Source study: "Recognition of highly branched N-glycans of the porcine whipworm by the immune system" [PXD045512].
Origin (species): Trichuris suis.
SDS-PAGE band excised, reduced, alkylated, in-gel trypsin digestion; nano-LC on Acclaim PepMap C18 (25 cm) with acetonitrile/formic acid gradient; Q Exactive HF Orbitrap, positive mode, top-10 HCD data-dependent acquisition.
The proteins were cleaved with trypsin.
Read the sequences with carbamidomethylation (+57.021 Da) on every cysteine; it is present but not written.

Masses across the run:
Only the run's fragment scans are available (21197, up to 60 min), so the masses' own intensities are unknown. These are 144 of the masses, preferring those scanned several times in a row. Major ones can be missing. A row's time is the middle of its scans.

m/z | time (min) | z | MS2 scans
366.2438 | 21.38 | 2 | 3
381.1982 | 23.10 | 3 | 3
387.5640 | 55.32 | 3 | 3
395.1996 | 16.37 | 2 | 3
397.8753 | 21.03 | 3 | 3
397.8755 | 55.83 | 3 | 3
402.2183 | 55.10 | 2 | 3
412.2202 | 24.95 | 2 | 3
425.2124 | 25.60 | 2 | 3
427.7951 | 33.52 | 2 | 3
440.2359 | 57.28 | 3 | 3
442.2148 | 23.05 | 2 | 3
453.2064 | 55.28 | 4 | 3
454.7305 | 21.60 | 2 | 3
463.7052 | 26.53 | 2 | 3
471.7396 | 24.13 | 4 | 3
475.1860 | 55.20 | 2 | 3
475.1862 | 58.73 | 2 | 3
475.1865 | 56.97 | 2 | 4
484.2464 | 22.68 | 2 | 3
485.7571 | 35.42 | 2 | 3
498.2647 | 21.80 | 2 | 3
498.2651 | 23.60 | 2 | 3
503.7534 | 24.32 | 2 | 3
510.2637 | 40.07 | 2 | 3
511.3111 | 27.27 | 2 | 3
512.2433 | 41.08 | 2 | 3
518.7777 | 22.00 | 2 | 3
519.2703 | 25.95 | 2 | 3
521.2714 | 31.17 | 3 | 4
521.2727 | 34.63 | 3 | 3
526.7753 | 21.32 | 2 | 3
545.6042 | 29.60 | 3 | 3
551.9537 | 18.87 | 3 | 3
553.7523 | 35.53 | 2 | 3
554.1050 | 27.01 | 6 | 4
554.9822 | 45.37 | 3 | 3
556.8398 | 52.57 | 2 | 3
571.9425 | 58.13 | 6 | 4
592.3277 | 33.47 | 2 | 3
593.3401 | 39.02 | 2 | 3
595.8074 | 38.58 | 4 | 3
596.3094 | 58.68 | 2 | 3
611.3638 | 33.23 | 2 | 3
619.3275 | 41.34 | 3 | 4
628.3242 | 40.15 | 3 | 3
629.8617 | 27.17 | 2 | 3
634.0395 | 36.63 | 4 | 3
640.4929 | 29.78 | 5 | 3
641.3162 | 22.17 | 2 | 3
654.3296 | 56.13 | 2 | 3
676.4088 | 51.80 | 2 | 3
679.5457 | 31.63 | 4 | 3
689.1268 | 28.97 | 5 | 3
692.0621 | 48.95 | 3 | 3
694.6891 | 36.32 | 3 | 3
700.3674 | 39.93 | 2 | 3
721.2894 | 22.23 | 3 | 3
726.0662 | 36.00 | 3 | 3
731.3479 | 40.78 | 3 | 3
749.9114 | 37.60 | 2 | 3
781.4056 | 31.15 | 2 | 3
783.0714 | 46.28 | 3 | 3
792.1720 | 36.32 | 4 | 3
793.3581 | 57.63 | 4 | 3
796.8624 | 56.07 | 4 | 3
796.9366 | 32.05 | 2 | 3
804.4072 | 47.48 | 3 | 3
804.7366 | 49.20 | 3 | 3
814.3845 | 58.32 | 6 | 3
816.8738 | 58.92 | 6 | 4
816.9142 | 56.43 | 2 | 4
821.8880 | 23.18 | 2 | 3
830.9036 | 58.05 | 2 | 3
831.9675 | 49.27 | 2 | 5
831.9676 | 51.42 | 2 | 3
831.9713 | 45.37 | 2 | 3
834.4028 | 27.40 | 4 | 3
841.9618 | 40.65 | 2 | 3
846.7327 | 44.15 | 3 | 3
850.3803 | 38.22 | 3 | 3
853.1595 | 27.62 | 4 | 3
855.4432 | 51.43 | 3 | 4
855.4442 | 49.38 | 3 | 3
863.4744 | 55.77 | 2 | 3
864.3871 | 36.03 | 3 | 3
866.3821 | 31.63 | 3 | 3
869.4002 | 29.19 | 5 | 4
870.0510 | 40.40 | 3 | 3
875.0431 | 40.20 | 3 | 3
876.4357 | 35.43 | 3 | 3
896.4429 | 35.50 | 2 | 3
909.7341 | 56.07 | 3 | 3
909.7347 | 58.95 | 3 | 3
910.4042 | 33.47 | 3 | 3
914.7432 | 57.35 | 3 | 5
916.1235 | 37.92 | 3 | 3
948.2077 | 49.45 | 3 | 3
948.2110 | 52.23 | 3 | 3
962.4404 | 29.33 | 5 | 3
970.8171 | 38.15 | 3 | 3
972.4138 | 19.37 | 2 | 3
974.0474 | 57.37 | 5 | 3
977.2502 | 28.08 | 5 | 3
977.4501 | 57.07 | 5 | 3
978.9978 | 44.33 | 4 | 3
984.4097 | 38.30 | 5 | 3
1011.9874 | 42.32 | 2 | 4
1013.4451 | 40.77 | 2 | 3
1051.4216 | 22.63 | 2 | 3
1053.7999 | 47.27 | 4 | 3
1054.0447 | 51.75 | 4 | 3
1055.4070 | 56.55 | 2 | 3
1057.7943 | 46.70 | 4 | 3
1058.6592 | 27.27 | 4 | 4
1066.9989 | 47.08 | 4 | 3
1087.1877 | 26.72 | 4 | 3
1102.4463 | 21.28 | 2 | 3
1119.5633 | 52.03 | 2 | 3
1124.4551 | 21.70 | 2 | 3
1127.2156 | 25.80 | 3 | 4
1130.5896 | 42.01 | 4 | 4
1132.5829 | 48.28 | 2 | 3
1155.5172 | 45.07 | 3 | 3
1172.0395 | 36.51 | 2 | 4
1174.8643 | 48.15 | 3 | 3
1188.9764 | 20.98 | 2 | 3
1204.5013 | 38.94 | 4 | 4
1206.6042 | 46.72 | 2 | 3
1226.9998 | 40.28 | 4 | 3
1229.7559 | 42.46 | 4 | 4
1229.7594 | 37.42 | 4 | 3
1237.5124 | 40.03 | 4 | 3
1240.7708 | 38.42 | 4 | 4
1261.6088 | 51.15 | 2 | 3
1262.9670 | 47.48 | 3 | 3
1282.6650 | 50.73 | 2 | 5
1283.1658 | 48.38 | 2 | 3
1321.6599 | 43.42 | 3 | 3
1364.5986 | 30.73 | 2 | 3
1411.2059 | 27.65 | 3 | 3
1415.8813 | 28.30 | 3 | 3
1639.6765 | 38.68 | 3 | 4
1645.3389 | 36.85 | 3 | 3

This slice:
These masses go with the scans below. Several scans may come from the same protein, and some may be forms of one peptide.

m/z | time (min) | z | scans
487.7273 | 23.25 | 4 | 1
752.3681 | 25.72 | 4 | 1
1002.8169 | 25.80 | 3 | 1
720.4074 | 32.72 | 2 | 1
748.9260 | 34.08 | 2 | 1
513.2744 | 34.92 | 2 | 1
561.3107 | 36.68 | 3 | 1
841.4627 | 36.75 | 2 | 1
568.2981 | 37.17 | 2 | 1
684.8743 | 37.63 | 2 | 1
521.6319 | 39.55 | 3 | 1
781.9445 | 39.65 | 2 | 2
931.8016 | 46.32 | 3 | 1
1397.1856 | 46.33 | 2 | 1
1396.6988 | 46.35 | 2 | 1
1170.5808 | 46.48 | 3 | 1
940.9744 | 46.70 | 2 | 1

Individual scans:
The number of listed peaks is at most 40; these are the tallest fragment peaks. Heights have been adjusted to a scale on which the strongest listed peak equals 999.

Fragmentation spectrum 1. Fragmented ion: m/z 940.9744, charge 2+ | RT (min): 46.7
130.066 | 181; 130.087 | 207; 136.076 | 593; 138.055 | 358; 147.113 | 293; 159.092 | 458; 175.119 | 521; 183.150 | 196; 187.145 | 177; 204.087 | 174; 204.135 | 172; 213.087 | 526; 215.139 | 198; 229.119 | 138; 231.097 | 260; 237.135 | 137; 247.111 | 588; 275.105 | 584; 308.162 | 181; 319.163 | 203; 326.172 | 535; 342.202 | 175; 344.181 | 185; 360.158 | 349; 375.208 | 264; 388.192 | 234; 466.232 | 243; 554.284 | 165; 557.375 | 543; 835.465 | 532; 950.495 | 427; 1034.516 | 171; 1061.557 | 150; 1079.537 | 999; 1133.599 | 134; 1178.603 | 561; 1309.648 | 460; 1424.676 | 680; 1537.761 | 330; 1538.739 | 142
Candidate: ETILDMVEDYDALVVR
Certainty: very likely, 90%
Protein: Phospholipid-transporting ATPase (M513_04530, A0A085MBI9)
Fragment matches:
130.066 | 181 <unknown>; 130.087 | 207 <unknown>; 136.076 | 593 <imm(Y)>; 138.055 | 358 <unknown>; 147.113 | 293 <unknown>; 159.092 | 458 <unknown>; 175.119 | 521 <y1+>; 183.150 | 196 <unknown>; 187.145 | 177 <internal-TI-CO>; 204.087 | 174 <unknown>; 204.135 | 172 <unknown>; 213.087 | 526 <b2-H2O+>; 215.139 | 198 <internal-TI>; 229.119 | 138 <internal-LD>; 231.097 | 260 <b2+>; 237.135 | 137 <unknown>; 247.111 | 588 <unknown>; 275.105 | 584 <unknown>; 308.162 | 181 <unknown>; 319.163 | 203 <unknown>; 326.172 | 535 <b3-H2O+>; 342.202 | 175 <internal-ILD>; 344.181 | 185 <b3+>; 360.158 | 349 <internal-LDM>; 375.208 | 264 <unknown>; 388.192 | 234 <unknown>; 466.232 | 243 <unknown>; 554.284 | 165 <b5-H2O+>; 557.375 | 543 <y5+>; 835.465 | 532 <y7+>; 950.495 | 427 <y8+>; 1034.516 | 171 <unknown>; 1061.557 | 150 <unknown>; 1079.537 | 999 <y9+>; 1133.599 | 134 <unknown>; 1178.603 | 561 <y10+>; 1309.648 | 460 <y11+>; 1424.676 | 680 <y12+>; 1537.761 | 330 <y13+>; 1538.739 | 142 <unknown>

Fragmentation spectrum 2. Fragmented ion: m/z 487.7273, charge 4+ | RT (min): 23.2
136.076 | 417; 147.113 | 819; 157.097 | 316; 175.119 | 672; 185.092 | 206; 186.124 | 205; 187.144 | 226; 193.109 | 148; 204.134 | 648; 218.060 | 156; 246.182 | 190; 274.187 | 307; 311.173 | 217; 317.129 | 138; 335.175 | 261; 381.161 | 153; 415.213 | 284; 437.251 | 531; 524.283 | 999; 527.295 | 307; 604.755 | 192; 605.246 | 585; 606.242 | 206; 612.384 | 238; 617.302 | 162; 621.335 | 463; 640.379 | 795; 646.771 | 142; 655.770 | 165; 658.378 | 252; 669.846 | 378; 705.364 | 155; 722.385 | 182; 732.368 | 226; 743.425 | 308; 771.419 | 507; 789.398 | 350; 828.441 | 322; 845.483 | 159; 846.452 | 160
Candidate: no reliable match

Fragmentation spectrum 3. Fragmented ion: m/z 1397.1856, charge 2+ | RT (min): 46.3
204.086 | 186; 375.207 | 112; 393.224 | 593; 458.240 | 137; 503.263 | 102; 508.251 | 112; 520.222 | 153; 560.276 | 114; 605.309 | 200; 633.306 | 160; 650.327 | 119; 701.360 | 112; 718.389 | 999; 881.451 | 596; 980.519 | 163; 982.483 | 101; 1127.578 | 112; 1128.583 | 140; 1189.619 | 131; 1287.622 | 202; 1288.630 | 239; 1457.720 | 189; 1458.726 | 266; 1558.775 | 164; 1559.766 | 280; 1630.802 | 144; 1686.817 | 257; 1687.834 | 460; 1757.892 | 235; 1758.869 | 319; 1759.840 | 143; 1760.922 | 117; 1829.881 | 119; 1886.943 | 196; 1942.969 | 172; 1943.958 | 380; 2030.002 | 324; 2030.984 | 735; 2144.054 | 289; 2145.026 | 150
Candidate: FFAGNLLSGGAAGATGLCFVYPLDFAR selected as M+1
Certainty: very likely, 85%
Also possible: other - long shot, 15%
Protein: ADP/ATP translocase (M513_12527, A0A085MX83)
Fragment matches:
204.086 | 186 <unknown>; 375.207 | 112 <unknown>; 393.224 | 593 <y3+>; 458.240 | 137 <unknown>; 503.263 | 102 <unknown>; 508.251 | 112 <y4+>; 520.222 | 153 <b5-NH3+>; 560.276 | 114 <unknown>; 605.309 | 200 <unknown>; 633.306 | 160 <b6-NH3+>; 650.327 | 119 <b6+>; 701.360 | 112 <y6-NH3+>; 718.389 | 999 <y6+>; 881.451 | 596 <y7+>; 980.519 | 163 <y8+>; 982.483 | 101 <unknown>; 1127.578 | 112 <y9+>; 1128.583 | 140 <y22++>; 1189.619 | 131 <unknown>; 1287.622 | 202 <y10+>; 1288.630 | 239 <y10+ M+1>; 1457.720 | 189 <y12+>; 1458.726 | 266 <y12+ M+1>; 1558.775 | 164 <y13+>; 1559.766 | 280 <y13+ M+1>; 1630.802 | 144 <unknown>; 1686.817 | 257 <y15+>; 1687.834 | 460 <y15+ M+1>; 1757.892 | 235 <y16+>; 1758.869 | 319 <unknown>; 1759.840 | 143 <unknown>; 1760.922 | 117 <unknown>; 1829.881 | 119 <unknown>; 1886.943 | 196 <unknown>; 1942.969 | 172 <y19+>; 1943.958 | 380 <y19+ M+1>; 2030.002 | 324 <y20+>; 2030.984 | 735 <unknown>; 2144.054 | 289 <unknown>; 2145.026 | 150 <unknown>

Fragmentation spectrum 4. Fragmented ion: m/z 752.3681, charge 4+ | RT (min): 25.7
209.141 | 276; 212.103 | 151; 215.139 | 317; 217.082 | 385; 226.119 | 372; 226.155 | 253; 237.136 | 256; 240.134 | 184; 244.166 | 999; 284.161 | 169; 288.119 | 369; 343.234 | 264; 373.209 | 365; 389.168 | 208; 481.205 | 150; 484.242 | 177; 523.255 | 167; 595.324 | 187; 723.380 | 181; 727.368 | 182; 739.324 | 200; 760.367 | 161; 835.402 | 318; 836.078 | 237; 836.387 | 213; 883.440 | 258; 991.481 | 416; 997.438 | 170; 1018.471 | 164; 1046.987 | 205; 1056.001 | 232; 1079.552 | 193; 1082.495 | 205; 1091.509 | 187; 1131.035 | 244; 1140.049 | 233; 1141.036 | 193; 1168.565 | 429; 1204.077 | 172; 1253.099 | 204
Candidate: LTSEAPAGPAETDAQETEKEQVQHDVPK selected as M+1
Certainty: near certain, 99%
Protein: Lipoyl-binding domain-containing protein (M514_17629, A0A085NLD3)
Fragment matches:
209.141 | 276 <unknown>; 212.103 | 151 <unknown>; 215.139 | 317 <b2+>; 217.082 | 385 <internal-SE>; 226.119 | 372 <internal-PAG>; 226.155 | 253 <y2-H2O+>; 237.136 | 256 <unknown>; 240.134 | 184 <internal-APA>; 244.166 | 999 <y2+>; 284.161 | 169 <b3-H2O+>; 288.119 | 369 <internal-SEA>; 343.234 | 264 <y3+>; 373.209 | 365 <unknown>; 389.168 | 208 <internal-TSEA>; 481.205 | 150 <unknown>; 484.242 | 177 <b5-H2O+>; 523.255 | 167 <internal-PAGPAE>; 595.324 | 187 <y5+>; 723.380 | 181 <y6+>; 727.368 | 182 <b8+>; 739.324 | 200 <unknown>; 760.367 | 161 <y20+++>; 835.402 | 318 <y23+++>; 836.078 | 237 <unknown>; 836.387 | 213 <unknown>; 883.440 | 258 <y15++>; 991.481 | 416 <y17++>; 997.438 | 170 <unknown>; 1018.471 | 164 <unknown>; 1046.987 | 205 <y18-H2O++>; 1056.001 | 232 <y18++>; 1079.552 | 193 <y9+>; 1082.495 | 205 <unknown>; 1091.509 | 187 <y19++>; 1131.035 | 244 <y20-H2O++>; 1140.049 | 233 <y20++>; 1141.036 | 193 <unknown>; 1168.565 | 429 <y21++>; 1204.077 | 172 <y22++>; 1253.099 | 204 <unknown>

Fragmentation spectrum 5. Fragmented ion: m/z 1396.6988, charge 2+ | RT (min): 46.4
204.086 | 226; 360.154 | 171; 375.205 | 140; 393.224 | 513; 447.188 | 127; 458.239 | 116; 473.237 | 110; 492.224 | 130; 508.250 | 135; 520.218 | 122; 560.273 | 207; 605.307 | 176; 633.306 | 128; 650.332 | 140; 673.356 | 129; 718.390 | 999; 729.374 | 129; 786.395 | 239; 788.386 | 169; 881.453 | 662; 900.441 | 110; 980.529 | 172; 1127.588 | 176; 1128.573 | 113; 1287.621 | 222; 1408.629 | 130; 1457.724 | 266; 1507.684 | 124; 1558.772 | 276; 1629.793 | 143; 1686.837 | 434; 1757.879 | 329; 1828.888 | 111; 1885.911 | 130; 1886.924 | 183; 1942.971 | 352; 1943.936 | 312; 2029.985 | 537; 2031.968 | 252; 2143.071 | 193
Candidate: FFAGNLLSGGAAGATGLCFVYPLDFAR
Certainty: near certain, 99%
Protein: ADP/ATP translocase (M513_12527, A0A085MX83)
Fragment matches:
204.086 | 226 <unknown>; 360.154 | 171 <unknown>; 375.205 | 140 <unknown>; 393.224 | 513 <y3+>; 447.188 | 127 <unknown>; 458.239 | 116 <unknown>; 473.237 | 110 <internal-PLDF>; 492.224 | 130 <unknown>; 508.250 | 135 <y4+>; 520.218 | 122 <b5-NH3+>; 560.273 | 207 <unknown>; 605.307 | 176 <unknown>; 633.306 | 128 <b6-NH3+>; 650.332 | 140 <b6+>; 673.356 | 129 <unknown>; 718.390 | 999 <y6+>; 729.374 | 129 <unknown>; 786.395 | 239 <unknown>; 788.386 | 169 <unknown>; 881.453 | 662 <y7+>; 900.441 | 110 <unknown>; 980.529 | 172 <y8+>; 1127.588 | 176 <y9+>; 1128.573 | 113 <y22++>; 1287.621 | 222 <y10+>; 1408.629 | 130 <unknown>; 1457.724 | 266 <y12+>; 1507.684 | 124 <unknown>; 1558.772 | 276 <y13+>; 1629.793 | 143 <y14+>; 1686.837 | 434 <y15+>; 1757.879 | 329 <y16+>; 1828.888 | 111 <y17+>; 1885.911 | 130 <y18+>; 1886.924 | 183 <y18+ M+1>; 1942.971 | 352 <y19+>; 1943.936 | 312 <unknown>; 2029.985 | 537 <y20+>; 2031.968 | 252 <unknown>; 2143.071 | 193 <y21+>

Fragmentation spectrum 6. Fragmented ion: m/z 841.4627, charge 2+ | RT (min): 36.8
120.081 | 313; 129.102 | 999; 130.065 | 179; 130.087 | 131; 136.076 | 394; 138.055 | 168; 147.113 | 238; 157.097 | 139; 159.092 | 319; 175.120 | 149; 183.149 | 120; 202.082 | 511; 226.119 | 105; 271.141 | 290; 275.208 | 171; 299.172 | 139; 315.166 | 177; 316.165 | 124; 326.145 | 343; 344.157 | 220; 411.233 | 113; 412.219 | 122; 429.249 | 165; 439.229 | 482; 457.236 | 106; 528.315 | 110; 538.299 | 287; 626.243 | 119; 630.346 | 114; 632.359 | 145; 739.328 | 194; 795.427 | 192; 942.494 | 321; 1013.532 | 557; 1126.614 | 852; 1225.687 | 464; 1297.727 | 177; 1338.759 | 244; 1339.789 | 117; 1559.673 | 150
Candidate: GTGGALVLAFYDEIKK
Certainty: near certain, 99%
Protein: ADP/ATP translocase (M513_12527, A0A085MX83)
Fragment matches:
120.081 | 313 <imm(F)>; 129.102 | 999 <y1-H2O+>; 130.065 | 179 <unknown>; 130.087 | 131 <y1-NH3+>; 136.076 | 394 <imm(Y)>; 138.055 | 168 <unknown>; 147.113 | 238 <y1+>; 157.097 | 139 <unknown>; 159.092 | 319 <unknown>; 175.120 | 149 <unknown>; 183.149 | 120 <unknown>; 202.082 | 511 <unknown>; 226.119 | 105 <unknown>; 271.141 | 290 <unknown>; 275.208 | 171 <y2+>; 299.172 | 139 <internal-GGAL>; 315.166 | 177 <unknown>; 316.165 | 124 <unknown>; 326.145 | 343 <b5-H2O+>; 344.157 | 220 <b5+>; 411.233 | 113 <unknown>; 412.219 | 122 <unknown>; 429.249 | 165 <a6+>; 439.229 | 482 <b6-H2O+>; 457.236 | 106 <b6+>; 528.315 | 110 <unknown>; 538.299 | 287 <b7-H2O+>; 626.243 | 119 <unknown>; 630.346 | 114 <unknown>; 632.359 | 145 <y5+>; 739.328 | 194 <unknown>; 795.427 | 192 <y6+>; 942.494 | 321 <y7+>; 1013.532 | 557 <y8+>; 1126.614 | 852 <y9+>; 1225.687 | 464 <y10+>; 1297.727 | 177 <unknown>; 1338.759 | 244 <y11+>; 1339.789 | 117 <unknown>; 1559.673 | 150 <unknown>

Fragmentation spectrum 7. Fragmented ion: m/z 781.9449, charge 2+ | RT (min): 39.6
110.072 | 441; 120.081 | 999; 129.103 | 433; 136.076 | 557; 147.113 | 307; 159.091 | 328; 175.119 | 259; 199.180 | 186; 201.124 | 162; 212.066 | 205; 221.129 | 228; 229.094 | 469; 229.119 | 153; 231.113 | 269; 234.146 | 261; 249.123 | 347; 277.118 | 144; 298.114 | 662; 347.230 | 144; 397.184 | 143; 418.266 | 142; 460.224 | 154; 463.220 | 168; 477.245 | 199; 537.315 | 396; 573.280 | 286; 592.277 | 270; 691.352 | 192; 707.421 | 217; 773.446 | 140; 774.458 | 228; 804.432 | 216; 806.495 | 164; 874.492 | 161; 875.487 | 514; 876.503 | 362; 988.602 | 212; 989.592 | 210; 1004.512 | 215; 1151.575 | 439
Candidate: FTVDLLTGGVAAAISK
Certainty: near certain, 99%
Protein: ADP/ATP translocase (M513_12527, A0A085MX83)
Fragment matches:
110.072 | 441 <unknown>; 120.081 | 999 <imm(F)>; 129.103 | 433 <y1-H2O+>; 136.076 | 557 <unknown>; 147.113 | 307 <y1+>; 159.091 | 328 <unknown>; 175.119 | 259 <unknown>; 199.180 | 186 <unknown>; 201.124 | 162 <unknown>; 212.066 | 205 <unknown>; 221.129 | 228 <a2+>; 229.094 | 469 <unknown>; 229.119 | 153 <unknown>; 231.113 | 269 <b2-H2O+>; 234.146 | 261 <y2+>; 249.123 | 347 <b2+>; 277.118 | 144 <unknown>; 298.114 | 662 <unknown>; 347.230 | 144 <y3+>; 397.184 | 143 <unknown>; 418.266 | 142 <y4+>; 460.224 | 154 <unknown>; 463.220 | 168 <b4+>; 477.245 | 199 <unknown>; 537.315 | 396 <unknown>; 573.280 | 286 <unknown>; 592.277 | 270 <unknown>; 691.352 | 192 <unknown>; 707.421 | 217 <unknown>; 773.446 | 140 <y9+>; 774.458 | 228 <unknown>; 804.432 | 216 <unknown>; 806.495 | 164 <unknown>; 874.492 | 161 <y10+>; 875.487 | 514 <unknown>; 876.503 | 362 <unknown>; 988.602 | 212 <unknown>; 989.592 | 210 <unknown>; 1004.512 | 215 <unknown>; 1151.575 | 439 <unknown>

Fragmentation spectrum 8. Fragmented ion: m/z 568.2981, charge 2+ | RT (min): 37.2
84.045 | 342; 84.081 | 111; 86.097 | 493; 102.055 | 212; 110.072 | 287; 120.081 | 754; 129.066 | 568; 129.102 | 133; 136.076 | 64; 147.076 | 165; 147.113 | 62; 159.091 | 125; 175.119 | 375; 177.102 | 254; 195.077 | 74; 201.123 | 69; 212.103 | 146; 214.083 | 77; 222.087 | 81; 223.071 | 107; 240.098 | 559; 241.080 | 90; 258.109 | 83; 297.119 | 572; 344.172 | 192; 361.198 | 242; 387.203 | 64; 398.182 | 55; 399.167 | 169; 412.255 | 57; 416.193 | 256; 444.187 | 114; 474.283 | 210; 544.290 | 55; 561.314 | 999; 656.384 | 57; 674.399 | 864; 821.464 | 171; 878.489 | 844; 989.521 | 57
Candidate: EQGFLSLWR
Certainty: near certain, 99%
Protein: ADP/ATP translocase (M513_12527, A0A085MX83)
Fragment matches:
84.045 | 342 <imm(E-H2O)>; 84.081 | 111 <unknown>; 86.097 | 493 <imm(L/I)>; 102.055 | 212 <a1+>; 110.072 | 287 <unknown>; 120.081 | 754 <imm(F)>; 129.066 | 568 <unknown>; 129.102 | 133 <unknown>; 136.076 | 64 <unknown>; 147.076 | 165 <unknown>; 147.113 | 62 <unknown>; 159.091 | 125 <imm(W)>; 175.119 | 375 <y1+>; 177.102 | 254 <unknown>; 195.077 | 74 <unknown>; 201.123 | 69 <internal-LS>; 212.103 | 146 <unknown>; 214.083 | 77 <unknown>; 222.087 | 81 <unknown>; 223.071 | 107 <unknown>; 240.098 | 559 <b2-H2O+>; 241.080 | 90 <b2-NH3+>; 258.109 | 83 <b2+>; 297.119 | 572 <b3-H2O+>; 344.172 | 192 <y2-NH3+>; 361.198 | 242 <y2+>; 387.203 | 64 <internal-SLW>; 398.182 | 55 <unknown>; 399.167 | 169 <unknown>; 412.255 | 57 <unknown>; 416.193 | 256 <unknown>; 444.187 | 114 <b4-H2O+>; 474.283 | 210 <y3+>; 544.290 | 55 <y4-NH3+>; 561.314 | 999 <y4+>; 656.384 | 57 <y5-H2O+>; 674.399 | 864 <y5+>; 821.464 | 171 <y6+>; 878.489 | 844 <y7+>; 989.521 | 57 <y8-NH3+>

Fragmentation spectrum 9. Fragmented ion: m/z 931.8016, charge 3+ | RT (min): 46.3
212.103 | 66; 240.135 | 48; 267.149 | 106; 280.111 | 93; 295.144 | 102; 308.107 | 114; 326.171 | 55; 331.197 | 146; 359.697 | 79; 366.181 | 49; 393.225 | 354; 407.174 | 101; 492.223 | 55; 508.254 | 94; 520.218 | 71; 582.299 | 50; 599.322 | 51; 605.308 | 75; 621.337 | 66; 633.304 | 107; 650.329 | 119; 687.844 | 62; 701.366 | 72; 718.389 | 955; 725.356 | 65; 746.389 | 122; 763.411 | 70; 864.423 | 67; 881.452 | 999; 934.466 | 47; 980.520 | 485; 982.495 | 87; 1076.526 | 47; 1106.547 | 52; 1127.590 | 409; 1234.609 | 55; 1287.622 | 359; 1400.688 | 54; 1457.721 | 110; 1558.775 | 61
Candidate: FFAGNLLSGGAAGATGLCFVYPLDFAR selected as M+1
Certainty: near certain, 99%
Protein: ADP/ATP translocase (M513_12527, A0A085MX83)
Fragment matches:
212.103 | 66 <unknown>; 240.135 | 48 <unknown>; 267.149 | 106 <a2+>; 280.111 | 93 <internal-CF-CO>; 295.144 | 102 <b2+>; 308.107 | 114 <internal-CF>; 326.171 | 55 <internal-PLD>; 331.197 | 146 <unknown>; 359.697 | 79 <y6++>; 366.181 | 49 <b3+>; 393.225 | 354 <y3+>; 407.174 | 101 <internal-CFV>; 492.223 | 55 <unknown>; 508.254 | 94 <y4+>; 520.218 | 71 <b5-NH3+>; 582.299 | 50 <unknown>; 599.322 | 51 <unknown>; 605.308 | 75 <unknown>; 621.337 | 66 <y5+>; 633.304 | 107 <b6-NH3+>; 650.329 | 119 <b6+>; 687.844 | 62 <unknown>; 701.366 | 72 <y6-NH3+>; 718.389 | 955 <y6+>; 725.356 | 65 <unknown>; 746.389 | 122 <b7-NH3+>; 763.411 | 70 <b7+>; 864.423 | 67 <y7-NH3+>; 881.452 | 999 <y7+>; 934.466 | 47 <y18-H2O++>; 980.520 | 485 <y8+>; 982.495 | 87 <unknown>; 1076.526 | 47 <unknown>; 1106.547 | 52 <unknown>; 1127.590 | 409 <y9+>; 1234.609 | 55 <b14+>; 1287.622 | 359 <y10+>; 1400.688 | 54 <y11+>; 1457.721 | 110 <y12+>; 1558.775 | 61 <y13+>

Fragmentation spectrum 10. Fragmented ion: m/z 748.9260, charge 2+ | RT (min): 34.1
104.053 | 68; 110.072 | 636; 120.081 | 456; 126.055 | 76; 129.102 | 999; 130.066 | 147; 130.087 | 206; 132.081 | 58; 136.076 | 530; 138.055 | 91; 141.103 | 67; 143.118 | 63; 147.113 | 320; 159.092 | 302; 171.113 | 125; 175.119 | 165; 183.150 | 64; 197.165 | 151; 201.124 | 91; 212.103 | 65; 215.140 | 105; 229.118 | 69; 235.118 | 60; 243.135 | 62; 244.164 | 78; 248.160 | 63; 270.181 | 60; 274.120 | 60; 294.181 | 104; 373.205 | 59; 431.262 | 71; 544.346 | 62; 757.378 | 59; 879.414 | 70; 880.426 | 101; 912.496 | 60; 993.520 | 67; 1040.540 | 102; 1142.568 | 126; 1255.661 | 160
Candidate: KIITEEGFTALFK
Certainty: very likely, 90%
Protein: ADP/ATP translocase (M513_12527, A0A085MX83)
Fragment matches:
104.053 | 68 <unknown>; 110.072 | 636 <unknown>; 120.081 | 456 <imm(F)>; 126.055 | 76 <unknown>; 129.102 | 999 <y1-H2O+>; 130.066 | 147 <unknown>; 130.087 | 206 <y1-NH3+>; 132.081 | 58 <unknown>; 136.076 | 530 <unknown>; 138.055 | 91 <unknown>; 141.103 | 67 <unknown>; 143.118 | 63 <unknown>; 147.113 | 320 <y1+>; 159.092 | 302 <unknown>; 171.113 | 125 <unknown>; 175.119 | 165 <unknown>; 183.150 | 64 <unknown>; 197.165 | 151 <unknown>; 201.124 | 91 <unknown>; 212.103 | 65 <unknown>; 215.140 | 105 <unknown>; 229.118 | 69 <unknown>; 235.118 | 60 <unknown>; 243.135 | 62 <unknown>; 244.164 | 78 <unknown>; 248.160 | 63 <unknown>; 270.181 | 60 <unknown>; 274.120 | 60 <unknown>; 294.181 | 104 <y2+>; 373.205 | 59 <unknown>; 431.262 | 71 <unknown>; 544.346 | 62 <unknown>; 757.378 | 59 <unknown>; 879.414 | 70 <unknown>; 880.426 | 101 <unknown>; 912.496 | 60 <unknown>; 993.520 | 67 <unknown>; 1040.540 | 102 <unknown>; 1142.568 | 126 <y10+>; 1255.661 | 160 <y11+>

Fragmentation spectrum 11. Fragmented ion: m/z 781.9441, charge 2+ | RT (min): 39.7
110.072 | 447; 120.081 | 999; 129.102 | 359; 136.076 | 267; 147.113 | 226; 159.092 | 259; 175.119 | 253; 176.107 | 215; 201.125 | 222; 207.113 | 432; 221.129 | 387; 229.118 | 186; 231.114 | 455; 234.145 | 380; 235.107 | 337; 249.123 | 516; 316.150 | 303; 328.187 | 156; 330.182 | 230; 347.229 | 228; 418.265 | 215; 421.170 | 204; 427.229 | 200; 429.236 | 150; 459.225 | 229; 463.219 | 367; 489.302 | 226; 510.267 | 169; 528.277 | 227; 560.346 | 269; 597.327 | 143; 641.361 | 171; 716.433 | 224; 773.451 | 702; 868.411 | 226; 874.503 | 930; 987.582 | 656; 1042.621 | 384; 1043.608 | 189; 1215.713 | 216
The same precursor as scan 7 and at about the same time. Shared peaks include scan 7's b2+, b4+, y1+, y2+, y3+, y4+, y9+ and y10+.
Candidate: FTVDLLTGGVAAAISK
Certainty: near certain, 99%
Protein: ADP/ATP translocase (M513_12527, A0A085MX83)
Fragment matches:
110.072 | 447 <unknown>; 120.081 | 999 <imm(F)>; 129.102 | 359 <y1-H2O+>; 136.076 | 267 <unknown>; 147.113 | 226 <y1+>; 159.092 | 259 <unknown>; 175.119 | 253 <unknown>; 176.107 | 215 <unknown>; 201.125 | 222 <internal-TV>; 207.113 | 432 <unknown>; 221.129 | 387 <a2+>; 229.118 | 186 <internal-DL>; 231.114 | 455 <b2-H2O+>; 234.145 | 380 <y2+>; 235.107 | 337 <unknown>; 249.123 | 516 <b2+>; 316.150 | 303 <internal-TVD>; 328.187 | 156 <internal-VDL>; 330.182 | 230 <b3-H2O+>; 347.229 | 228 <y3+>; 418.265 | 215 <y4+>; 421.170 | 204 <unknown>; 427.229 | 200 <unknown>; 429.236 | 150 <y10-NH3++>; 459.225 | 229 <unknown>; 463.219 | 367 <b4+>; 489.302 | 226 <y5+>; 510.267 | 169 <unknown>; 528.277 | 227 <unknown>; 560.346 | 269 <y6+>; 597.327 | 143 <unknown>; 641.361 | 171 <unknown>; 716.433 | 224 <y8+>; 773.451 | 702 <y9+>; 868.411 | 226 <unknown>; 874.503 | 930 <y10+>; 987.582 | 656 <y11+>; 1042.621 | 384 <unknown>; 1043.608 | 189 <unknown>; 1215.713 | 216 <unknown>

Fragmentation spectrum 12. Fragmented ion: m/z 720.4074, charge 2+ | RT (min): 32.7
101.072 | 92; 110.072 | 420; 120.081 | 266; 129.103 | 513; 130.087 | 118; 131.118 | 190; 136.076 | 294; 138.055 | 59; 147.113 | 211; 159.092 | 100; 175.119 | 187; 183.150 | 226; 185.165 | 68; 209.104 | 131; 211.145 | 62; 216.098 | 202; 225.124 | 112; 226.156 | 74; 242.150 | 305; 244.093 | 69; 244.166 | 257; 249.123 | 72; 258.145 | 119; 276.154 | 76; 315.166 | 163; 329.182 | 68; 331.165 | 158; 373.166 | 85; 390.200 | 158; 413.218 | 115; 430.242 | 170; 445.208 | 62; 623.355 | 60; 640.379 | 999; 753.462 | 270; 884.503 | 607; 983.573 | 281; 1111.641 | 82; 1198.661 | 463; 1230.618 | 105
Candidate: LQSQVMIPLPASR
Certainty: near certain, 99%
Protein: Lipoyl-binding domain-containing protein (M514_17629, A0A085NLD3)
Fragment matches:
101.072 | 92 <imm(Q)>; 110.072 | 420 <unknown>; 120.081 | 266 <unknown>; 129.103 | 513 <unknown>; 130.087 | 118 <unknown>; 131.118 | 190 <unknown>; 136.076 | 294 <unknown>; 138.055 | 59 <unknown>; 147.113 | 211 <unknown>; 159.092 | 100 <unknown>; 175.119 | 187 <y1+>; 183.150 | 226 <internal-IP-CO>; 185.165 | 68 <unknown>; 209.104 | 131 <unknown>; 211.145 | 62 <internal-IP>; 216.098 | 202 <internal-QS>; 225.124 | 112 <b2-NH3+>; 226.156 | 74 <unknown>; 242.150 | 305 <b2+>; 244.093 | 69 <unknown>; 244.166 | 257 <unknown>; 249.123 | 72 <unknown>; 258.145 | 119 <unknown>; 276.154 | 76 <unknown>; 315.166 | 163 <internal-SQV>; 329.182 | 68 <b3+>; 331.165 | 158 <unknown>; 373.166 | 85 <unknown>; 390.200 | 158 <unknown>; 413.218 | 115 <y4-NH3+>; 430.242 | 170 <y4+>; 445.208 | 62 <unknown>; 623.355 | 60 <y6-NH3+>; 640.379 | 999 <y6+>; 753.462 | 270 <y7+>; 884.503 | 607 <y8+>; 983.573 | 281 <y9+>; 1111.641 | 82 <y10+>; 1198.661 | 463 <y11+>; 1230.618 | 105 <unknown>

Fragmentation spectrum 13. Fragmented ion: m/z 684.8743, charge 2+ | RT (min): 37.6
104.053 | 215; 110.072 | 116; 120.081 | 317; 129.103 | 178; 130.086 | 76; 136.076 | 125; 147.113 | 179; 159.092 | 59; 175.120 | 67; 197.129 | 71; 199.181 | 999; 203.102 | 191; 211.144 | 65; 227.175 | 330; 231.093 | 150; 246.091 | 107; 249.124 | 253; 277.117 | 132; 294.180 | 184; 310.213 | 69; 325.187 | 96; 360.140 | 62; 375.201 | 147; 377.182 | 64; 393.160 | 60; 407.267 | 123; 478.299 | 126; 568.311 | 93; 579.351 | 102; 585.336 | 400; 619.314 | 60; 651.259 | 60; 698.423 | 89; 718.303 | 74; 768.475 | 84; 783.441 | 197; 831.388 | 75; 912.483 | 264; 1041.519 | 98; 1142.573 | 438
Compared with scan 10, the neutral mass is about 128.10 Da lighter. Recurring here: scan 10's y1+, y2+ and y10+.
Candidate: IITEEGFTALFK
Certainty: near certain, 99%
Protein: ADP/ATP translocase (M513_12527, A0A085MX83)
Fragment matches:
104.053 | 215 <unknown>; 110.072 | 116 <unknown>; 120.081 | 317 <imm(F)>; 129.103 | 178 <y1-H2O+>; 130.086 | 76 <y1-NH3+>; 136.076 | 125 <unknown>; 147.113 | 179 <y1+>; 159.092 | 59 <unknown>; 175.120 | 67 <unknown>; 197.129 | 71 <unknown>; 199.181 | 999 <a2+>; 203.102 | 191 <unknown>; 211.144 | 65 <unknown>; 227.175 | 330 <b2+>; 231.093 | 150 <unknown>; 246.091 | 107 <unknown>; 249.124 | 253 <internal-FT>; 277.117 | 132 <unknown>; 294.180 | 184 <y2+>; 310.213 | 69 <b3-H2O+>; 325.187 | 96 <unknown>; 360.140 | 62 <internal-TEE>; 375.201 | 147 <unknown>; 377.182 | 64 <internal-GFTA>; 393.160 | 60 <unknown>; 407.267 | 123 <y3+>; 478.299 | 126 <y4+>; 568.311 | 93 <unknown>; 579.351 | 102 <y5+>; 585.336 | 400 <unknown>; 619.314 | 60 <unknown>; 651.259 | 60 <unknown>; 698.423 | 89 <unknown>; 718.303 | 74 <unknown>; 768.475 | 84 <unknown>; 783.441 | 197 <y7+>; 831.388 | 75 <unknown>; 912.483 | 264 <y8+>; 1041.519 | 98 <y9+>; 1142.573 | 438 <y10+>

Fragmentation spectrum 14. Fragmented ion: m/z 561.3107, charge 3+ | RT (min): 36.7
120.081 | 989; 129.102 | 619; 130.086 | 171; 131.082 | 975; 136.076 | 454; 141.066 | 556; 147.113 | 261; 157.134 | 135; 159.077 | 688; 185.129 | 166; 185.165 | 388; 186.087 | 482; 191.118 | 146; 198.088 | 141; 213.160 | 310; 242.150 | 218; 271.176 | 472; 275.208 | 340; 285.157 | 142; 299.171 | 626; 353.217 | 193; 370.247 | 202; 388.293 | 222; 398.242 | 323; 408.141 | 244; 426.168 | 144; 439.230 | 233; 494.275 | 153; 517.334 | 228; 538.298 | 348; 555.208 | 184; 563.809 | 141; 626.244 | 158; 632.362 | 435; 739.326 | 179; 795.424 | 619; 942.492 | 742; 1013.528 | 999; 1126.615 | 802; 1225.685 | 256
The same neutral mass as scan 6, at another charge and at about the same time. The peaks in common include that scan's y1+, y2+, y5+, y6+, y7+, y8+, y9+ and y10+.
Candidate: GTGGALVLAFYDEIKK
Certainty: near certain, 99%
Protein: ADP/ATP translocase (M513_12527, A0A085MX83)
Fragment matches:
120.081 | 989 <imm(F)>; 129.102 | 619 <y1-H2O+>; 130.086 | 171 <y1-NH3+>; 131.082 | 975 <a2+>; 136.076 | 454 <imm(Y)>; 141.066 | 556 <b2-H2O+>; 147.113 | 261 <y1+>; 157.134 | 135 <internal-AL-CO>; 159.077 | 688 <b2+>; 185.129 | 166 <internal-AL>; 185.165 | 388 <internal-LV-CO>; 186.087 | 482 <internal-GGA>; 191.118 | 146 <unknown>; 198.088 | 141 <b3-H2O+>; 213.160 | 310 <internal-LV>; 242.150 | 218 <internal-GAL>; 271.176 | 472 <unknown>; 275.208 | 340 <y2+>; 285.157 | 142 <unknown>; 299.171 | 626 <internal-GGAL>; 353.217 | 193 <unknown>; 370.247 | 202 <unknown>; 388.293 | 222 <y3+>; 398.242 | 323 <unknown>; 408.141 | 244 <internal-YDE>; 426.168 | 144 <internal-FYD>; 439.230 | 233 <b6-H2O+>; 494.275 | 153 <unknown>; 517.334 | 228 <y4+>; 538.298 | 348 <b7-H2O+>; 555.208 | 184 <internal-FYDE>; 563.809 | 141 <y9++>; 626.244 | 158 <unknown>; 632.362 | 435 <y5+>; 739.326 | 179 <unknown>; 795.424 | 619 <y6+>; 942.492 | 742 <y7+>; 1013.528 | 999 <y8+>; 1126.615 | 802 <y9+>; 1225.685 | 256 <y10+>

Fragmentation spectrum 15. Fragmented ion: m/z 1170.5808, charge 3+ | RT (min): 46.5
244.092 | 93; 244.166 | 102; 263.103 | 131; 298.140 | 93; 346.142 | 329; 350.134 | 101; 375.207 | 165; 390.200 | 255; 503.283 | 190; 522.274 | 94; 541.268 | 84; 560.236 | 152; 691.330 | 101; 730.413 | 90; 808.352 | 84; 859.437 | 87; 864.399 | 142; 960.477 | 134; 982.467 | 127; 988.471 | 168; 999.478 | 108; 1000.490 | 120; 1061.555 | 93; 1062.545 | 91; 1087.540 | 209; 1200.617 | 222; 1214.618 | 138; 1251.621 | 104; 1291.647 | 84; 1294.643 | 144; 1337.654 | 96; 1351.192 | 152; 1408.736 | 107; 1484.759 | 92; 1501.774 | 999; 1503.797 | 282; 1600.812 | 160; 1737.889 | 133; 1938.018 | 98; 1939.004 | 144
Candidate: MVDFDSLLSTADYISLHVPLTETTENIINEK selected as M+1
Certainty: very likely, 90%
Protein: Phospholipid-transporting ATPase (M513_04530, A0A085MBI9)
Fragment matches:
244.092 | 93 <internal-EN>; 244.166 | 102 <unknown>; 263.103 | 131 <internal-DF>; 298.140 | 93 <unknown>; 346.142 | 329 <b3+>; 350.134 | 101 <internal-FDS>; 375.207 | 165 <unknown>; 390.200 | 255 <y3+>; 503.283 | 190 <y4+>; 522.274 | 94 <y9-H2O++>; 541.268 | 84 <unknown>; 560.236 | 152 <unknown>; 691.330 | 101 <unknown>; 730.413 | 90 <y6+>; 808.352 | 84 <b7+>; 859.437 | 87 <y7+>; 864.399 | 142 <unknown>; 960.477 | 134 <unknown>; 982.467 | 127 <unknown>; 988.471 | 168 <unknown>; 999.478 | 108 <unknown>; 1000.490 | 120 <unknown>; 1061.555 | 93 <y9+>; 1062.545 | 91 <unknown>; 1087.540 | 209 <unknown>; 1200.617 | 222 <y21++>; 1214.618 | 138 <unknown>; 1251.621 | 104 <unknown>; 1291.647 | 84 <y11+>; 1294.643 | 144 <y23++>; 1337.654 | 96 <unknown>; 1351.192 | 152 <y24++>; 1408.736 | 107 <unknown>; 1484.759 | 92 <y13-NH3+>; 1501.774 | 999 <y13+>; 1503.797 | 282 <unknown>; 1600.812 | 160 <y14+>; 1737.889 | 133 <y15+>; 1938.018 | 98 <y17+>; 1939.004 | 144 <unknown>

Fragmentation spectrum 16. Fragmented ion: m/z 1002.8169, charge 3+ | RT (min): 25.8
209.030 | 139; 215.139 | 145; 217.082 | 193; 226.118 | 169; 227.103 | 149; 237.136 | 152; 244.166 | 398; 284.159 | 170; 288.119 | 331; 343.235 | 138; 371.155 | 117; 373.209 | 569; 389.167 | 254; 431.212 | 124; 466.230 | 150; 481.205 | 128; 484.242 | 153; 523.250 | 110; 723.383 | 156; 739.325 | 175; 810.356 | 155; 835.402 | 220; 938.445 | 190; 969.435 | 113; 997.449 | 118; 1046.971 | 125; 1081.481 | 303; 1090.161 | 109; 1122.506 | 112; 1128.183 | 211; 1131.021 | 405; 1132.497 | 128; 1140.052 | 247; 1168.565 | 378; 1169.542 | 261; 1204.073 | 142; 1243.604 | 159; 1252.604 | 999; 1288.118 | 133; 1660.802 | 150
Candidate: LTSEAPAGPAETDAQETEKEQVQHDVPK selected as M+1
Certainty: very likely, 90%
Protein: Lipoyl-binding domain-containing protein (M514_17629, A0A085NLD3)
Fragment matches:
209.030 | 139 <unknown>; 215.139 | 145 <b2+>; 217.082 | 193 <internal-SE>; 226.118 | 169 <internal-PAG>; 227.103 | 149 <unknown>; 237.136 | 152 <unknown>; 244.166 | 398 <y2+>; 284.159 | 170 <b3-H2O+>; 288.119 | 331 <internal-SEA>; 343.235 | 138 <y3+>; 371.155 | 117 <unknown>; 373.209 | 569 <unknown>; 389.167 | 254 <internal-TSEA>; 431.212 | 124 <b4+>; 466.230 | 150 <unknown>; 481.205 | 128 <unknown>; 484.242 | 153 <b5-H2O+>; 523.250 | 110 <internal-PAGPAE>; 723.383 | 156 <y6+>; 739.325 | 175 <unknown>; 810.356 | 155 <unknown>; 835.402 | 220 <unknown>; 938.445 | 190 <unknown>; 969.435 | 113 <unknown>; 997.449 | 118 <unknown>; 1046.971 | 125 <unknown>; 1081.481 | 303 <unknown>; 1090.161 | 109 <unknown>; 1122.506 | 112 <unknown>; 1128.183 | 211 <unknown>; 1131.021 | 405 <unknown>; 1132.497 | 128 <unknown>; 1140.052 | 247 <y20++>; 1168.565 | 378 <y21++>; 1169.542 | 261 <unknown>; 1204.073 | 142 <y22++>; 1243.604 | 159 <y23-H2O++>; 1252.604 | 999 <y23++>; 1288.118 | 133 <y24++>; 1660.802 | 150 <unknown>

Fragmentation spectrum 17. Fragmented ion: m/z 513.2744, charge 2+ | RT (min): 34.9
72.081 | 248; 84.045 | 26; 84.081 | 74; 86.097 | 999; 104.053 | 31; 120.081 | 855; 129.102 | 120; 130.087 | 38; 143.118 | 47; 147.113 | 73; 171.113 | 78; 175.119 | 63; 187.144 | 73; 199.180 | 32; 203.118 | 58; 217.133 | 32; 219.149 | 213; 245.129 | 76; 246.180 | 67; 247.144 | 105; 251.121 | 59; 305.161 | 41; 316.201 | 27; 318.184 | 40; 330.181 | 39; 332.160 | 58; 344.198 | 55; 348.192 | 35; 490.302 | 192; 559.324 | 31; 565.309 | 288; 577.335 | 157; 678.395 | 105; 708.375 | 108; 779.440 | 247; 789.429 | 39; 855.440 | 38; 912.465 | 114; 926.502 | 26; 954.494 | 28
Candidate: LGFMSPFVK
Certainty: very likely, 90%
Protein: Lipoyl-binding domain-containing protein (M514_17629, A0A085NLD3)
Fragment matches:
72.081 | 248 <imm(V)>; 84.045 | 26 <unknown>; 84.081 | 74 <imm(K-NH3)>; 86.097 | 999 <imm(L/I)>; 104.053 | 31 <imm(M)>; 120.081 | 855 <imm(F)>; 129.102 | 120 <y1-H2O+>; 130.087 | 38 <y1-NH3+>; 143.118 | 47 <a2+>; 147.113 | 73 <y1+>; 171.113 | 78 <b2+>; 175.119 | 63 <unknown>; 187.144 | 73 <unknown>; 199.180 | 32 <unknown>; 203.118 | 58 <unknown>; 217.133 | 32 <internal-PF-CO>; 219.149 | 213 <unknown>; 245.129 | 76 <internal-PF>; 246.180 | 67 <y2+>; 247.144 | 105 <unknown>; 251.121 | 59 <unknown>; 305.161 | 41 <unknown>; 316.201 | 27 <unknown>; 318.184 | 40 <b3+>; 330.181 | 39 <unknown>; 332.160 | 58 <internal-SPF>; 344.198 | 55 <internal-PFV>; 348.192 | 35 <unknown>; 490.302 | 192 <y4+>; 559.324 | 31 <y5-H2O+>; 565.309 | 288 <unknown>; 577.335 | 157 <y5+>; 678.395 | 105 <unknown>; 708.375 | 108 <y6+>; 779.440 | 247 <unknown>; 789.429 | 39 <unknown>; 855.440 | 38 <y7+>; 912.465 | 114 <y8+>; 926.502 | 26 <unknown>; 954.494 | 28 <unknown>
Likely also present: VFTIGSVFR, charge 2, m/z 513.29; its peaks: 175.119 is y1+; 247.144 is b2+; 348.192 is b3+; 565.309 is y5+; 678.395 is y6+; 779.440 is y7+

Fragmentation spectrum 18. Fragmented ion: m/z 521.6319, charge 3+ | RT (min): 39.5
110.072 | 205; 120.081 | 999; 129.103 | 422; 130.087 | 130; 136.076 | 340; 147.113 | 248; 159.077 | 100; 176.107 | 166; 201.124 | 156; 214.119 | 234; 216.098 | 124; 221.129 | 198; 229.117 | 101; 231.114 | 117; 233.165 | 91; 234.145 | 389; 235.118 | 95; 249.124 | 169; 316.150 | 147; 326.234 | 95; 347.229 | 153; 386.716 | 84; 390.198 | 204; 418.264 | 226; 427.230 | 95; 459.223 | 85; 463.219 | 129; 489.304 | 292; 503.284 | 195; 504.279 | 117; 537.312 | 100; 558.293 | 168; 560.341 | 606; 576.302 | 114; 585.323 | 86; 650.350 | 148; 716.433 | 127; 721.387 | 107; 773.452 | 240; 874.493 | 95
The same neutral mass as scan 11, in a different charge state and at about the same time. Shared peaks include that scan's y2+, y3+, y4+, y5+, y6+, y8+, y9+ and y10+.
Candidate: FTVDLLTGGVAAAISK
Certainty: near certain, 99%
Protein: ADP/ATP translocase (M513_12527, A0A085MX83)
Fragment matches:
110.072 | 205 <unknown>; 120.081 | 999 <imm(F)>; 129.103 | 422 <y1-H2O+>; 130.087 | 130 <y1-NH3+>; 136.076 | 340 <unknown>; 147.113 | 248 <y1+>; 159.077 | 100 <internal-TG>; 176.107 | 166 <unknown>; 201.124 | 156 <y4-NH3++>; 214.119 | 234 <internal-GGV>; 216.098 | 124 <internal-TGG>; 221.129 | 198 <a2+>; 229.117 | 101 <internal-DL>; 231.114 | 117 <b2-H2O+>; 233.165 | 91 <unknown>; 234.145 | 389 <y2+>; 235.118 | 95 <unknown>; 249.124 | 169 <b2+>; 316.150 | 147 <internal-TVD>; 326.234 | 95 <unknown>; 347.229 | 153 <y3+>; 386.716 | 84 <unknown>; 390.198 | 204 <unknown>; 418.264 | 226 <y4+>; 427.230 | 95 <unknown>; 459.223 | 85 <unknown>; 463.219 | 129 <b4+>; 489.304 | 292 <y5+>; 503.284 | 195 <unknown>; 504.279 | 117 <unknown>; 537.312 | 100 <unknown>; 558.293 | 168 <b5-H2O+>; 560.341 | 606 <y6+>; 576.302 | 114 <b5+>; 585.323 | 86 <unknown>; 650.350 | 148 <unknown>; 716.433 | 127 <y8+>; 721.387 | 107 <unknown>; 773.452 | 240 <y9+>; 874.493 | 95 <y10+>

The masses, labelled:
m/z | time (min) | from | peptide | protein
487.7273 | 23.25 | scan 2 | unassigned | -
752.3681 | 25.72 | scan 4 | LTSEAPAGPAETDAQETEKEQVQHDVPK selected as M+1 | Lipoyl-binding domain-containing protein (A0A085NLD3)
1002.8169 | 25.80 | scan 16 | LTSEAPAGPAETDAQETEKEQVQHDVPK selected as M+1 | Lipoyl-binding domain-containing protein (A0A085NLD3)
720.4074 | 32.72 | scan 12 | LQSQVMIPLPASR | Lipoyl-binding domain-containing protein (A0A085NLD3)
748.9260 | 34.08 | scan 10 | KIITEEGFTALFK | ADP/ATP translocase (A0A085MX83)
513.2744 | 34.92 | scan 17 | LGFMSPFVK | Lipoyl-binding domain-containing protein (A0A085NLD3)
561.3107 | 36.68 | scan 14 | GTGGALVLAFYDEIKK | ADP/ATP translocase (A0A085MX83)
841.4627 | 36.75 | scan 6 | GTGGALVLAFYDEIKK | ADP/ATP translocase (A0A085MX83)
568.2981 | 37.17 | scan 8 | EQGFLSLWR | ADP/ATP translocase (A0A085MX83)
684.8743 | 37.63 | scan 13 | IITEEGFTALFK | ADP/ATP translocase (A0A085MX83)
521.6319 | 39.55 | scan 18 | FTVDLLTGGVAAAISK | ADP/ATP translocase (A0A085MX83)
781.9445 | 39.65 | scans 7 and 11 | FTVDLLTGGVAAAISK | ADP/ATP translocase (A0A085MX83)
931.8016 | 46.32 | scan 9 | FFAGNLLSGGAAGATGLCFVYPLDFAR selected as M+1 | ADP/ATP translocase (A0A085MX83)
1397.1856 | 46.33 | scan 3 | FFAGNLLSGGAAGATGLCFVYPLDFAR selected as M+1 | ADP/ATP translocase (A0A085MX83)
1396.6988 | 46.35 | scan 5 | FFAGNLLSGGAAGATGLCFVYPLDFAR | ADP/ATP translocase (A0A085MX83)
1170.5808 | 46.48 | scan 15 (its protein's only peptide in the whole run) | MVDFDSLLSTADYISLHVPLTETTENIINEK selected as M+1 | Phospholipid-transporting ATPase (A0A085MBI9) (rests on one peptide)
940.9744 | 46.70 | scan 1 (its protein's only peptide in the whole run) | ETILDMVEDYDALVVR | Phospholipid-transporting ATPase (A0A085MBI9) (rests on one peptide)

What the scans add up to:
- Scans 1 and 15: 2 peptides of Phospholipid-transporting ATPase (M513_04530, A0A085MBI9). These scans cover residues 1321-1336 and 1470-1500 of its 1590 residues.
- Scans 3, 5, 6, 7, 8, 9, 10, 11, 13, 14 and 18: 6 peptides of ADP/ATP translocase (M513_12527, A0A085MX83). These scans cover residues 31-46, 87-95, 135-161, 282-294 and 303-318 of its 322 residues.
- Scans 4, 12, 16 and 17: 3 peptides of Lipoyl-binding domain-containing protein (M514_17629, A0A085NLD3). These scans cover residues 151-178, 213-225 and 316-324 of its 2083 residues.